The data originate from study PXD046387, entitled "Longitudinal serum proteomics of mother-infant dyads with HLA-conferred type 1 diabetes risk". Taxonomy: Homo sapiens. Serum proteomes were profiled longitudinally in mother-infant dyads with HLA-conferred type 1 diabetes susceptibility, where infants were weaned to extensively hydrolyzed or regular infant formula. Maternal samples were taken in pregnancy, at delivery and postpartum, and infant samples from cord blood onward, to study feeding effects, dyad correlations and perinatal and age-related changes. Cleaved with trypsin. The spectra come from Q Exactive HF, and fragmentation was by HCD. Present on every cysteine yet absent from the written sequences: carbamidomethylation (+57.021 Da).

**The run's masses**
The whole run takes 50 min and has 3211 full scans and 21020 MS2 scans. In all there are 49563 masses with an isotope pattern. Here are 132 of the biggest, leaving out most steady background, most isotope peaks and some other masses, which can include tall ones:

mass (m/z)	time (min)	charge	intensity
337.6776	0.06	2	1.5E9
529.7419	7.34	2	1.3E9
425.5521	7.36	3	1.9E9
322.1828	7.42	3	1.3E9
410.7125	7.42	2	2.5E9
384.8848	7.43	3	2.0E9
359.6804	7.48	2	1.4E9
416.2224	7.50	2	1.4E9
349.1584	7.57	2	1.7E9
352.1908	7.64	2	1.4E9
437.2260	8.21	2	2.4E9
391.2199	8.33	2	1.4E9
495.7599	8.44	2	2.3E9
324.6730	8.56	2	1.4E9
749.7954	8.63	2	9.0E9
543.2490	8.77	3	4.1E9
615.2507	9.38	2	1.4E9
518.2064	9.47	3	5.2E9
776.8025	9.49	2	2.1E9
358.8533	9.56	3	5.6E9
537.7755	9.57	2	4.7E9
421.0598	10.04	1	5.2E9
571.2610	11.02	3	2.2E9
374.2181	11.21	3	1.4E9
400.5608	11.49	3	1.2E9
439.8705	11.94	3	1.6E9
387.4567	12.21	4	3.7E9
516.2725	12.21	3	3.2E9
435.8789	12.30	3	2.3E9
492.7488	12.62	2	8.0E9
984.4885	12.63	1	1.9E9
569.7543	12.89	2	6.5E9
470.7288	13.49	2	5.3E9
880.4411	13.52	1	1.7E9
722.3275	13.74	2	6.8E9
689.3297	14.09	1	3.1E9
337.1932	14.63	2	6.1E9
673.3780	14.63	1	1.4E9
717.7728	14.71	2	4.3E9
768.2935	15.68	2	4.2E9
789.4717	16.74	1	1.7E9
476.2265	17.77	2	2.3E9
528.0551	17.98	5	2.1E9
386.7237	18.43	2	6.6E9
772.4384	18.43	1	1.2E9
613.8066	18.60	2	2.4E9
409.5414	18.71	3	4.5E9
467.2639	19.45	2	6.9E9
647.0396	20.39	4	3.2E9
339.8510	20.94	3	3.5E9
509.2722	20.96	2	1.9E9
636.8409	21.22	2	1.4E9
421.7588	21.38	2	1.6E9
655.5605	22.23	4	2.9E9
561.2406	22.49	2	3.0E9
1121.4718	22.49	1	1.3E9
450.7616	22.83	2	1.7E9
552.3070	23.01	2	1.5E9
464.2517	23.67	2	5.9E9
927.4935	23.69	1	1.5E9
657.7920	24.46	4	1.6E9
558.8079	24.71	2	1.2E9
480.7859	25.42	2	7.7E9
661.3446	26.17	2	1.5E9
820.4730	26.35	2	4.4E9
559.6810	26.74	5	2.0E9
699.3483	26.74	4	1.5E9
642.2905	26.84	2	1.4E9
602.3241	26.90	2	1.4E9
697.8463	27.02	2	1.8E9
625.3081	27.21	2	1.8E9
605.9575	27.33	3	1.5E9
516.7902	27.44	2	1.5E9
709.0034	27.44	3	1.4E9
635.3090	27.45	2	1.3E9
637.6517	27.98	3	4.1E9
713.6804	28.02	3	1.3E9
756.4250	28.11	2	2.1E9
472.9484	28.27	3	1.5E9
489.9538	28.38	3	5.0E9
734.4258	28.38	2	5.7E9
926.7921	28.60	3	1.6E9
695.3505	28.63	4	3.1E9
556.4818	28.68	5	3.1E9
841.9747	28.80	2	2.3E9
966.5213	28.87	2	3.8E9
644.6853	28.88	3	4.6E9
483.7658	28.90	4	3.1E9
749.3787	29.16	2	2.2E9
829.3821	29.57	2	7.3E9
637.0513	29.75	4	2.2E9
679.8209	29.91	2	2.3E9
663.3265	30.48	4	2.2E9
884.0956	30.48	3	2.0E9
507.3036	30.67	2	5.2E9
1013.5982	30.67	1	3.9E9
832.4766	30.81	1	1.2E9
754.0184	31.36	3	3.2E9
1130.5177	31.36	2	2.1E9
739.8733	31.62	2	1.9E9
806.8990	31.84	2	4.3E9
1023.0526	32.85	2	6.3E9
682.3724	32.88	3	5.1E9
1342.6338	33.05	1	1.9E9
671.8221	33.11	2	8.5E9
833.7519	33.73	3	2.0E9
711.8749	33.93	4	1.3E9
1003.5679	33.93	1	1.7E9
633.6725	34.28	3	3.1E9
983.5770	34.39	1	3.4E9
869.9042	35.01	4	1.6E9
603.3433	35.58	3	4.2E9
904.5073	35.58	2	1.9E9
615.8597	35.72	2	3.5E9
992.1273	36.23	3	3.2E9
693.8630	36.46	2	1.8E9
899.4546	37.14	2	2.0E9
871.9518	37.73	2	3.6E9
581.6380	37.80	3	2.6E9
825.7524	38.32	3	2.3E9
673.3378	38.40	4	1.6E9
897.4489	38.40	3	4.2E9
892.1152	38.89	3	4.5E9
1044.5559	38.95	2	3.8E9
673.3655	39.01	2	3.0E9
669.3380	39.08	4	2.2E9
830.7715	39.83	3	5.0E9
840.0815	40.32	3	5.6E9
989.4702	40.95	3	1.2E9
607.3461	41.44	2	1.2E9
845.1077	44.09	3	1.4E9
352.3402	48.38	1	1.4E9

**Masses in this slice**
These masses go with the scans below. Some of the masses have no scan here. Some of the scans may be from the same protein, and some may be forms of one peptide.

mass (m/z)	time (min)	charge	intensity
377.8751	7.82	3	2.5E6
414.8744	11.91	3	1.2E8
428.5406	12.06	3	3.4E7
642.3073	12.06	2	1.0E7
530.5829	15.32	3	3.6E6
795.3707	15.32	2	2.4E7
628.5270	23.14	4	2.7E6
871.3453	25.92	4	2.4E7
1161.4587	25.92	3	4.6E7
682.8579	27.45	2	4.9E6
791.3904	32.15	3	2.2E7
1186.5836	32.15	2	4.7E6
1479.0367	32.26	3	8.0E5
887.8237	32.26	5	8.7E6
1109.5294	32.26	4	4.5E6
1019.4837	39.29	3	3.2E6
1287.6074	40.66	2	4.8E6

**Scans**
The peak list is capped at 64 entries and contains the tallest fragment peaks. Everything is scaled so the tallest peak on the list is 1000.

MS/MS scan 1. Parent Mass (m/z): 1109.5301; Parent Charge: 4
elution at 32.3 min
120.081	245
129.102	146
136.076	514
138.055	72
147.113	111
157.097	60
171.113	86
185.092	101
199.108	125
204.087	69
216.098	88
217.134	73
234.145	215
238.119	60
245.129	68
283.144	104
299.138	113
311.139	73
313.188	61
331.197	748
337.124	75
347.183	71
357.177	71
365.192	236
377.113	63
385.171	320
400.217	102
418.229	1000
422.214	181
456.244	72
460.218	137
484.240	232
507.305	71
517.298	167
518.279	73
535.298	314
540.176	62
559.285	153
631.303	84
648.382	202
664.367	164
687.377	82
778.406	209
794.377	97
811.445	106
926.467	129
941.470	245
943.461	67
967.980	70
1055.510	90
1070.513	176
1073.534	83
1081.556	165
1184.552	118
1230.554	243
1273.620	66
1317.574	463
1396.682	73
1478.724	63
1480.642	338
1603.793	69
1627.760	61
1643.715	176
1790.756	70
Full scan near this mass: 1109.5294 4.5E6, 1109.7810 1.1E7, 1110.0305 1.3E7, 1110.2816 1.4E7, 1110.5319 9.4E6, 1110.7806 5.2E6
Proposed sequence: INHGILYDEEKYKPFSQVPTGEVFYYSCEYNFVSPSK (prob. 0.99)
Fragment ions: [(120.081, "immonium F"), (129.102, "y1-H2O"), (136.076, "immonium Y"), (147.113, "y1"), (157.097, "y3-H2O++"), (171.113, "internal GI"), (185.092, "internal SP"), (199.108, "internal PT"), (216.098, "internal SQ"), (217.134, "internal PF-CO"), (234.145, "y2"), (245.129, "internal PF"), (283.144, "internal FY-CO"), (311.139, "internal FY"), (313.188, "y3-H2O"), (331.197, "y3"), (347.183, "b3-H2O"), (365.192, "b3"), (377.113, "internal SCE"), (385.171, "internal PTGE"), (400.217, "y4-H2O"), (418.229, "y4"), (422.214, "b4"), (460.218, "internal PFSQ"), (484.240, "internal PTGEV"), (507.305, "a5"), (517.298, "y5"), (518.279, "b5-NH3"), (535.298, "b5"), (540.176, "internal YSCE"), (559.285, "internal PFSQV"), (631.303, "internal PTGEVF"), (648.382, "b6"), (664.367, "y6"), (778.406, "y7"), (811.445, "b7"), (926.467, "b8"), (941.470, "y8"), (967.980, "b16++"), (1055.510, "b9"), (1070.513, "y9"), (1081.556, "b18++"), (1184.552, "b10"), (1230.554, "y10"), (1273.620, "b22++"), (1317.574, "y11"), (1396.682, "b24++"), (1480.642, "y12"), (1603.793, "b13"), (1643.715, "y13"), (1790.756, "y14")]

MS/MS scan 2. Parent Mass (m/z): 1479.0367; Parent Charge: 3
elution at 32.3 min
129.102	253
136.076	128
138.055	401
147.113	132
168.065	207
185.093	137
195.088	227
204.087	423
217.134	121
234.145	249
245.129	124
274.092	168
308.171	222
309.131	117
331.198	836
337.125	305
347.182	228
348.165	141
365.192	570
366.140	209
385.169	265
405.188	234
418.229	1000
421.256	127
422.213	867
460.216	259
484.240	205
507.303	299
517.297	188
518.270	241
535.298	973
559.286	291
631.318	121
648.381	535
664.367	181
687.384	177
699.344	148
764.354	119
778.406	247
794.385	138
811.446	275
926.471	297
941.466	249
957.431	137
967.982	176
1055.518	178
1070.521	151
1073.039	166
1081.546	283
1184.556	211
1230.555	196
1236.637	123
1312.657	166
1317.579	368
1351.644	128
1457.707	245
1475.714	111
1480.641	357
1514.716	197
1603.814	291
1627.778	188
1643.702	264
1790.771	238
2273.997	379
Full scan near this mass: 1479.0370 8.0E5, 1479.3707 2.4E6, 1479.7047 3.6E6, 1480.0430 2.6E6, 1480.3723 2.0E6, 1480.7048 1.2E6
The same neutral mass as scan 1, at another charge and at about the same time. Shared peaks include that scan's y7, y8, y9, y10, y11, y12, y13 and y14.
Proposed sequence: INHGILYDEEKYKPFSQVPTGEVFYYSCEYNFVSPSK (prob. 0.99)
Fragment ions: [(129.102, "y1-H2O"), (136.076, "immonium Y"), (147.113, "y1"), (185.093, "internal SP"), (195.088, "internal HG"), (217.134, "internal PF-CO"), (234.145, "y2"), (245.129, "internal PF"), (308.171, "internal HGI"), (309.131, "internal NHG"), (331.198, "y3"), (347.182, "b3-H2O"), (348.165, "b3-NH3"), (365.192, "b3"), (385.169, "internal PTGE"), (405.188, "b4-NH3"), (418.229, "y4"), (421.256, "internal HGIL"), (422.213, "b4"), (460.216, "internal PFSQ"), (484.240, "internal PTGEV"), (507.303, "a5"), (517.297, "y5"), (518.270, "b5-NH3"), (535.298, "b5"), (559.286, "internal PFSQV"), (648.381, "b6"), (664.367, "y6"), (778.406, "y7"), (811.446, "b7"), (926.471, "b8"), (941.466, "y8"), (967.982, "b16++"), (1055.518, "b9"), (1070.521, "y9"), (1073.039, "b18-NH3++"), (1081.546, "b18++"), (1184.556, "b10"), (1230.555, "y10"), (1312.657, "b11"), (1317.579, "y11"), (1457.707, "b12-H2O"), (1475.714, "b12"), (1480.641, "y12"), (1603.814, "b13"), (1643.702, "y13"), (1790.771, "y14"), (2273.997, "y19")]

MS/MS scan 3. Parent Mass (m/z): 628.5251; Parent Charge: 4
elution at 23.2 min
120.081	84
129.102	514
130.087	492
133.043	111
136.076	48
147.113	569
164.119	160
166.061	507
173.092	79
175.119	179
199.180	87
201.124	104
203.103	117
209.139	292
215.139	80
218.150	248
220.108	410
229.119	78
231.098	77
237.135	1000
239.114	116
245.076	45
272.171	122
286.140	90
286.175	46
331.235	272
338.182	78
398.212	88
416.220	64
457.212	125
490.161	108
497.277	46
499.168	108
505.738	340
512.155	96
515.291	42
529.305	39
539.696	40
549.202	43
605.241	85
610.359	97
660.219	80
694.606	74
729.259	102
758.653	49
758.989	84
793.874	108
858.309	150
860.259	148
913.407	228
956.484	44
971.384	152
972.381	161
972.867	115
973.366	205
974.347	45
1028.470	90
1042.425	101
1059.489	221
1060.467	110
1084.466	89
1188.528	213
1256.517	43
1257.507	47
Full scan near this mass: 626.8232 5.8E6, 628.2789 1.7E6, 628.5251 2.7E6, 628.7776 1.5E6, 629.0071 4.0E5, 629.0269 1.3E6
Proposed sequence: none found

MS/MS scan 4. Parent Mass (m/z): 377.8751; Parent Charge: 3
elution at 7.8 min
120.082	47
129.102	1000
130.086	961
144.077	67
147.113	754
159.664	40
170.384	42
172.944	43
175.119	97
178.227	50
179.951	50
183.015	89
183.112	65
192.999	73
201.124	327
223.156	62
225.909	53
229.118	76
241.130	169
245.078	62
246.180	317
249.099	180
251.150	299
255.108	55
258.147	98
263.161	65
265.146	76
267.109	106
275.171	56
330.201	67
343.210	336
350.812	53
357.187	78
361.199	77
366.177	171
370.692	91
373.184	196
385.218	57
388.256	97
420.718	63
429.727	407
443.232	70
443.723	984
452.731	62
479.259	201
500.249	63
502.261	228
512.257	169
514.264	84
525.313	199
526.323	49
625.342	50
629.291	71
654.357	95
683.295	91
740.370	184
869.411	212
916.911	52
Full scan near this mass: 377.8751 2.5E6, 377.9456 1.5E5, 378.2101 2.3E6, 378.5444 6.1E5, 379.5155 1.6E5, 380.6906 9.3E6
Proposed sequence: TRDRLDEVK (prob. 0.85)
Fragment ions: [(129.102, "y1-H2O"), (130.086, "y1-NH3"), (147.113, "y1"), (201.124, "internal LD-CO"), (229.118, "internal LD"), (241.130, "b2-NH3"), (245.078, "internal DE"), (246.180, "y2"), (265.146, "b4++"), (370.692, "b6-NH3++"), (373.184, "b3"), (385.218, "internal DRL"), (443.723, "b7++"), (500.249, "internal DRLD"), (512.257, "b4-NH3"), (514.264, "internal RLDE"), (625.342, "b5-NH3"), (740.370, "b6-NH3"), (869.411, "b7-NH3")]

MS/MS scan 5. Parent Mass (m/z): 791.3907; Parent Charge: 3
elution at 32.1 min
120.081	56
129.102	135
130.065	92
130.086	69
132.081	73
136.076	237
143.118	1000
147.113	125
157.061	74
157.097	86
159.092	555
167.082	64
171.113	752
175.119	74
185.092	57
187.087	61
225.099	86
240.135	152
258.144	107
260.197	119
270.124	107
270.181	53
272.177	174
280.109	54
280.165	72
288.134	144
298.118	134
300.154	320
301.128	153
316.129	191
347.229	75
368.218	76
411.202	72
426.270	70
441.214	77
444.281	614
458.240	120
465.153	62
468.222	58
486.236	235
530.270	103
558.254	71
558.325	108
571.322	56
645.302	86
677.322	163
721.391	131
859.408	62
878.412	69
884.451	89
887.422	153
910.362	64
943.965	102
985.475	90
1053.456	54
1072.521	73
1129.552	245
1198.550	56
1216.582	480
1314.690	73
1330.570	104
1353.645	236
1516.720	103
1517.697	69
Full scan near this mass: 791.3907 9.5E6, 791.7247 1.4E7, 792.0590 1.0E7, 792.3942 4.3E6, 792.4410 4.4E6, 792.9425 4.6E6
Proposed sequence: GLEWIGSIYHSGSTYYNPSLK (prob. 0.99)
Fragment ions: [(129.102, "y1-H2O"), (130.086, "y1-NH3"), (136.076, "immonium Y"), (143.118, "a2"), (147.113, "y1"), (157.097, "internal PS-CO"), (159.092, "immonium W"), (167.082, "internal PS-H2O"), (171.113, "b2"), (185.092, "internal PS"), (225.099, "internal HS"), (240.135, "internal IGS-H2O"), (258.144, "internal IGS"), (260.197, "y2"), (288.134, "internal EW-CO"), (298.118, "internal EW-H2O"), (300.154, "b3"), (301.128, "internal YH"), (316.129, "internal EW"), (347.229, "y3"), (426.270, "y4-H2O"), (444.281, "y4"), (458.240, "a4"), (468.222, "b4-H2O"), (486.236, "b4"), (558.325, "y5"), (677.322, "y12++"), (721.391, "y6"), (878.412, "y16-H2O++"), (884.451, "y7"), (887.422, "y16++"), (943.965, "y17++"), (1072.521, "y9"), (1129.552, "y10"), (1216.582, "y11"), (1353.645, "y12"), (1516.720, "y13")]

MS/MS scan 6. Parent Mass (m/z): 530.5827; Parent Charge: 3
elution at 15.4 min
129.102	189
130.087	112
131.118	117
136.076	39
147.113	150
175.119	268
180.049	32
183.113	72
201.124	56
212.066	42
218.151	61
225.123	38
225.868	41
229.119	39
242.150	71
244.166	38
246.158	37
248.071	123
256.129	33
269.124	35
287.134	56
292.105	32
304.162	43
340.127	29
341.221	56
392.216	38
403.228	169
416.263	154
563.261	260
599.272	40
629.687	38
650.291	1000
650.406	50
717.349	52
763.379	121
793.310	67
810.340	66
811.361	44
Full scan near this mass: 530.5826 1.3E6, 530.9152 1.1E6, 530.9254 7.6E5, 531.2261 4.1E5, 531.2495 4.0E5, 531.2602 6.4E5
Proposed sequence: LQNNENNISCVER (prob. 0.99)
Fragment ions: [(175.119, "y1"), (183.113, "internal IS-H2O"), (201.124, "internal IS"), (225.123, "b2-NH3"), (229.119, "internal VE"), (242.150, "b2"), (248.071, "internal SC"), (287.134, "y2-NH3"), (304.162, "y2"), (403.228, "y3"), (563.261, "y4"), (599.272, "b5"), (650.291, "y5"), (763.379, "y6"), (810.340, "b7-NH3")]

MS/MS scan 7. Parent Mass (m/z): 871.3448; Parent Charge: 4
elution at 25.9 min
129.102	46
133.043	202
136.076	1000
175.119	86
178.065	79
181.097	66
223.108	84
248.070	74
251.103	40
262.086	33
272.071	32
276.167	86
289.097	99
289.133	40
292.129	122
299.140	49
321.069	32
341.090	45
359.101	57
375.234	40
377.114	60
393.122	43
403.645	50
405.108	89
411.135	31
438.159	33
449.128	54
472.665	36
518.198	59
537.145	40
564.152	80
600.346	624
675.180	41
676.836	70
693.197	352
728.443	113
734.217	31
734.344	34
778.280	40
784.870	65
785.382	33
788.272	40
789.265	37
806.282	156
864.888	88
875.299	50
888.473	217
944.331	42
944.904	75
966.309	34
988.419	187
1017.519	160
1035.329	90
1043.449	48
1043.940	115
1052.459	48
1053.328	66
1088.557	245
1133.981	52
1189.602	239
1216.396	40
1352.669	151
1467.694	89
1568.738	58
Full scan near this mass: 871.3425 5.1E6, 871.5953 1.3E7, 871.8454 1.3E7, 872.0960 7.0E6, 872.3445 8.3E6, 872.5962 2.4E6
Proposed sequence: CQCDELCSYYQSCCTDYTAECKPQVTR (prob. 0.99)
Fragment ions: [(133.043, "a1"), (136.076, "immonium Y"), (175.119, "y1"), (223.108, "internal SY-CO"), (248.070, "internal CS"), (251.103, "internal SY"), (262.086, "internal CT"), (272.071, "b2-NH3"), (276.167, "y2"), (289.097, "b2"), (289.133, "internal CK"), (292.129, "internal YQ"), (321.069, "internal CC"), (359.101, "internal CTD-H2O"), (375.234, "y3"), (377.114, "internal CTD"), (393.122, "internal CSY-H2O"), (405.108, "internal CDE"), (411.135, "internal CSY"), (449.128, "b3"), (537.145, "internal CCTD"), (564.152, "b4"), (600.346, "y5"), (675.180, "b5-H2O"), (676.836, "y11++"), (693.197, "b5"), (728.443, "y6"), (734.344, "y12++"), (784.870, "y13++"), (788.272, "b6-H2O"), (806.282, "b6"), (864.888, "y14++"), (888.473, "y7"), (944.904, "y15++"), (966.309, "b7"), (988.419, "y16++"), (1017.519, "y8"), (1035.329, "b8-H2O"), (1043.449, "y17-H2O++"), (1043.940, "y17-NH3++"), (1052.459, "y17++"), (1088.557, "y9"), (1133.981, "y18++"), (1189.602, "y10"), (1352.669, "y11"), (1467.694, "y12"), (1568.738, "y13")]

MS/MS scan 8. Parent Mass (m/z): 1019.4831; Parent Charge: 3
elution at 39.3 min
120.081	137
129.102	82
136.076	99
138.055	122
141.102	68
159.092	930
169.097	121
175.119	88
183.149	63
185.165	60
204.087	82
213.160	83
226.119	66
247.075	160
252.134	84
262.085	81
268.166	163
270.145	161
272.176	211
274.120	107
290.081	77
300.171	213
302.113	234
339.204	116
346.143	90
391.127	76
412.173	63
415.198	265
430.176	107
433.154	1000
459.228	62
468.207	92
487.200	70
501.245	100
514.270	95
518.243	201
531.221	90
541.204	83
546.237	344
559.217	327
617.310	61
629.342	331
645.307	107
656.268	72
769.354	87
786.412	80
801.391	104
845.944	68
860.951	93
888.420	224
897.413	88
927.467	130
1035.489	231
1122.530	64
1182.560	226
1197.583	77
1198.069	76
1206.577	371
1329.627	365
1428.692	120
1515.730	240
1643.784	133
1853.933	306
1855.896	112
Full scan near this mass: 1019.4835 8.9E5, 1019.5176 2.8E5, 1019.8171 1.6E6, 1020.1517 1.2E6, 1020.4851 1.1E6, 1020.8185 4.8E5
Proposed sequence: MDWLVPATCEPIQSVFFFSGDKYYR (prob. 0.99)
Fragment ions: [(120.081, "immonium F"), (136.076, "immonium Y"), (141.102, "internal PA-CO"), (159.092, "immonium W"), (169.097, "internal PA"), (175.119, "y1"), (185.165, "internal LV-CO"), (213.160, "internal LV"), (247.075, "b2"), (252.134, "internal PAT-H2O"), (262.085, "internal TC"), (268.166, "internal VPA"), (270.145, "internal PAT"), (272.176, "internal WL-CO"), (274.120, "internal DW-CO"), (290.081, "internal CE"), (300.171, "internal WL"), (302.113, "internal DW"), (339.204, "internal PIQ"), (391.127, "internal TCE"), (415.198, "internal DWL"), (430.176, "internal PATC"), (433.154, "b3"), (501.245, "y3"), (514.270, "internal DWLV"), (518.243, "y8++"), (546.237, "b4"), (559.217, "internal PATCE"), (617.310, "a5"), (629.342, "y4"), (645.307, "b5"), (656.268, "internal PATCEP"), (801.391, "y6"), (888.420, "y7"), (927.467, "y15++"), (1035.489, "y8"), (1122.530, "y18++"), (1182.560, "y9"), (1198.069, "y20-NH3++"), (1206.577, "y20++"), (1329.627, "y10"), (1428.692, "y11"), (1515.730, "y12"), (1643.784, "y13"), (1853.933, "y15")]

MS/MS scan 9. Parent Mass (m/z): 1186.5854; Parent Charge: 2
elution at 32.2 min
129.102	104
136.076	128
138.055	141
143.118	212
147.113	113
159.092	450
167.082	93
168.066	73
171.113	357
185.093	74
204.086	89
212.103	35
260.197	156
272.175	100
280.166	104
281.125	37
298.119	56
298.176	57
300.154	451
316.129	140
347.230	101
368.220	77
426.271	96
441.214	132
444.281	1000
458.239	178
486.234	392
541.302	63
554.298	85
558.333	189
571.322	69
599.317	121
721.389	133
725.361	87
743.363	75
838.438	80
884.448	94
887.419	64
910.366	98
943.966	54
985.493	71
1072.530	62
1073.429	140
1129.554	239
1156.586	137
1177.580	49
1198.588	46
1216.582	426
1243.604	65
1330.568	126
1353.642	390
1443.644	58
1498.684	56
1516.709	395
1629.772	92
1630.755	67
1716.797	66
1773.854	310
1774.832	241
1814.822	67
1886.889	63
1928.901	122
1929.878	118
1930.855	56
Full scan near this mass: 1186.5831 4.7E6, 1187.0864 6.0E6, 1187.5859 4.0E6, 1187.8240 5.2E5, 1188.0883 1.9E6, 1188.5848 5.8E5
The same neutral mass as scan 5, at another charge and at about the same time. The peaks in common include scan 5's y7, y9, y10, y11, y12, y13, y16++ and y17++.
Proposed sequence: GLEWIGSIYHSGSTYYNPSLK (prob. 0.99)
Fragment ions: [(129.102, "y1-H2O"), (136.076, "immonium Y"), (143.118, "a2"), (147.113, "y1"), (159.092, "immonium W"), (167.082, "internal PS-H2O"), (171.113, "b2"), (185.093, "internal PS"), (212.103, "internal NP"), (260.197, "y2"), (280.166, "internal PSL-H2O"), (298.119, "internal EW-H2O"), (298.176, "internal PSL"), (300.154, "b3"), (316.129, "internal EW"), (347.230, "y3"), (426.271, "y4-H2O"), (444.281, "y4"), (458.239, "a4"), (486.234, "b4"), (541.302, "y5-NH3"), (558.333, "y5"), (571.322, "a5"), (599.317, "b5"), (721.389, "y6"), (725.361, "b7-H2O"), (743.363, "b7"), (838.438, "b8-H2O"), (884.448, "y7"), (887.419, "y16++"), (943.966, "y17++"), (985.493, "y8"), (1072.530, "y9"), (1129.554, "y10"), (1156.586, "b10"), (1177.580, "p-H2O++"), (1198.588, "y11-H2O"), (1216.582, "y11"), (1243.604, "b11"), (1353.642, "y12"), (1498.684, "y13-H2O"), (1516.709, "y13"), (1629.772, "y14"), (1716.797, "y15"), (1773.854, "y16"), (1814.822, "b16"), (1928.901, "b17")]

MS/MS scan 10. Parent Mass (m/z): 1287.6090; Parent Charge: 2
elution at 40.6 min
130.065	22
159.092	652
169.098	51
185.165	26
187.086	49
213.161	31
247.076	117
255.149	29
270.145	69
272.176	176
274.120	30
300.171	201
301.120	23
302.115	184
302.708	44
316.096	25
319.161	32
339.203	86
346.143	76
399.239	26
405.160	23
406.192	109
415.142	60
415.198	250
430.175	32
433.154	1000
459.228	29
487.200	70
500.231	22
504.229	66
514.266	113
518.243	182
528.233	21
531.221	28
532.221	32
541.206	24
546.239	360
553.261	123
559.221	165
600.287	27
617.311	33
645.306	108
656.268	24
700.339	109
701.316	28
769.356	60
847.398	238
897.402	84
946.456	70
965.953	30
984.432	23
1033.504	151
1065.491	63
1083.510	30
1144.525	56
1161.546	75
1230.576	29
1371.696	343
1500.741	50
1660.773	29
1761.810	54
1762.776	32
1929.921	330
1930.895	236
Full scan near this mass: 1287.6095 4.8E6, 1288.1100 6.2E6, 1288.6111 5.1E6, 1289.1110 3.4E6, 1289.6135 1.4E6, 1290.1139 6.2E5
Compared with scan 8, this peptide measures about 482.22 Da lighter. Shared peaks include scan 8's b2, b3, b4 and b5. Shifted by that mass: scan 8's y6 to 319.161 (y3 here), y7 to 406.192 (y4 here), y8 to 553.261 (y5 here), y9 to 700.339 (y6 here), y10 to 847.398 (y7 here).
Proposed sequence: MDWLVPATCEPIQSVFFFSGDK (prob. 0.99)
Fragment ions: [(159.092, "immonium W"), (169.098, "internal PA"), (185.165, "internal LV-CO"), (213.161, "internal LV"), (247.076, "b2"), (270.145, "internal PAT"), (272.176, "internal WL-CO"), (274.120, "internal DW-CO"), (300.171, "internal WL"), (302.115, "internal DW"), (319.161, "y3"), (339.203, "internal PIQ"), (399.239, "internal WLV"), (405.160, "a3"), (406.192, "y4"), (415.142, "b3-H2O"), (415.198, "internal DWL"), (430.175, "internal PATC"), (433.154, "b3"), (514.266, "internal DWLV"), (518.243, "a4"), (528.233, "b4-H2O"), (546.239, "b4"), (553.261, "y5"), (559.221, "internal PATCE"), (617.311, "a5"), (645.306, "b5"), (656.268, "internal PATCEP"), (700.339, "y6"), (847.398, "y7"), (946.456, "y8"), (1033.504, "y9"), (1144.525, "y10-NH3"), (1161.546, "y10"), (1371.696, "y12"), (1500.741, "y13"), (1660.773, "y14"), (1761.810, "y15"), (1929.921, "y17")]

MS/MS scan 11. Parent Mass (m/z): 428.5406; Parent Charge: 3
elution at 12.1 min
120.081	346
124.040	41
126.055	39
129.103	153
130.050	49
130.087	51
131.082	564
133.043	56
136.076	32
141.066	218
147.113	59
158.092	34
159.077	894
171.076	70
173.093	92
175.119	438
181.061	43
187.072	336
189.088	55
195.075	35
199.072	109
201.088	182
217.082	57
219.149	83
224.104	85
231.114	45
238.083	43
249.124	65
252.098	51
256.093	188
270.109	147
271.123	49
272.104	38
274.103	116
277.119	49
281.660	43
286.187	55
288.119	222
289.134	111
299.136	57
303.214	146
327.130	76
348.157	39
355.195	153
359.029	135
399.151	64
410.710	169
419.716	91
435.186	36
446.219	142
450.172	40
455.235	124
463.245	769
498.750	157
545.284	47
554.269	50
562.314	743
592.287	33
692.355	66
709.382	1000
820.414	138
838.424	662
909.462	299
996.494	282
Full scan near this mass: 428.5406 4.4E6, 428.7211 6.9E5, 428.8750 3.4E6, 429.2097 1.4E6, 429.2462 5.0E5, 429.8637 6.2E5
Proposed sequence: TGESAEFVCKR (prob. 0.99)
Fragment ions: [(120.081, "immonium F"), (131.082, "a2"), (133.043, "immonium C(cam)"), (141.066, "b2-H2O"), (158.092, "y1-NH3"), (159.077, "b2"), (173.093, "internal AE-CO"), (175.119, "y1"), (187.072, "internal GE"), (189.088, "internal ES-CO"), (199.072, "internal ES-H2O"), (201.088, "internal AE"), (217.082, "internal ES"), (249.124, "internal EF-CO"), (256.093, "internal GES-H2O"), (270.109, "b3-H2O"), (274.103, "internal GES"), (277.119, "internal EF"), (281.660, "y4++"), (286.187, "y2-NH3"), (288.119, "b3"), (289.134, "internal CK"), (303.214, "y2"), (348.157, "internal AEF"), (355.195, "y5++"), (410.710, "y6-H2O++"), (419.716, "y6++"), (435.186, "internal SAEF"), (446.219, "y3-NH3"), (455.235, "y7++"), (463.245, "y3"), (498.750, "y8++"), (545.284, "y4-NH3"), (554.269, "y9-H2O++"), (562.314, "y4"), (692.355, "y5-NH3"), (709.382, "y5"), (820.414, "y6-H2O"), (838.424, "y6"), (909.462, "y7"), (996.494, "y8")]

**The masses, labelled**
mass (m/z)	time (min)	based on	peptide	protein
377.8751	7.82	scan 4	TRDRLDEVK	-
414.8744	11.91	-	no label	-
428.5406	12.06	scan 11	TGESAEFVCKR	CFHR1
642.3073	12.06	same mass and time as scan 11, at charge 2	TGESAEFVCKR	CFHR1
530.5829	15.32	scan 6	LQNNENNISCVER	CFHR1 (or a close relative)
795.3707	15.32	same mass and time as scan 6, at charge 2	LQNNENNISCVER	CFHR1 (or a close relative)
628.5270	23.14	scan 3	no label	-
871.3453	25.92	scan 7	CQCDELCSYYQSCCTDYTAECKPQVTR	VTN
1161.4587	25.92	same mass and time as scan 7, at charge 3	CQCDELCSYYQSCCTDYTAECKPQVTR	VTN
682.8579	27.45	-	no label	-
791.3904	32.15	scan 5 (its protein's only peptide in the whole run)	GLEWIGSIYHSGSTYYNPSLK	IGHV4-38-2 (rests on one peptide)
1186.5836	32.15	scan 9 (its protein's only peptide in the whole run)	GLEWIGSIYHSGSTYYNPSLK	IGHV4-38-2 (rests on one peptide)
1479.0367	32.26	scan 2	INHGILYDEEKYKPFSQVPTGEVFYYSCEYNFVSPSK	CFHR1 (or a close relative)
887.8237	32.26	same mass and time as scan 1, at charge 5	INHGILYDEEKYKPFSQVPTGEVFYYSCEYNFVSPSK	CFHR1 (or a close relative)
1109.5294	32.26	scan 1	INHGILYDEEKYKPFSQVPTGEVFYYSCEYNFVSPSK	CFHR1 (or a close relative)
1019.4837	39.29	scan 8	MDWLVPATCEPIQSVFFFSGDKYYR	VTN
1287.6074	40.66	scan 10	MDWLVPATCEPIQSVFFFSGDK	VTN

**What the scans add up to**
- Scans 1, 2, 6 and 11: 3 peptides of Complement factor H-related protein 1 (CFHR1, Q03591). These scans cover residues 28-64, 120-132 and 292-302 of its 330 residues. 2 of the peptides could also come from a close relative.
- Scans 7, 8 and 10: 3 peptides of Vitronectin (VTN, P04004). These scans cover residues 38-64 and 422-446 of its 478 residues.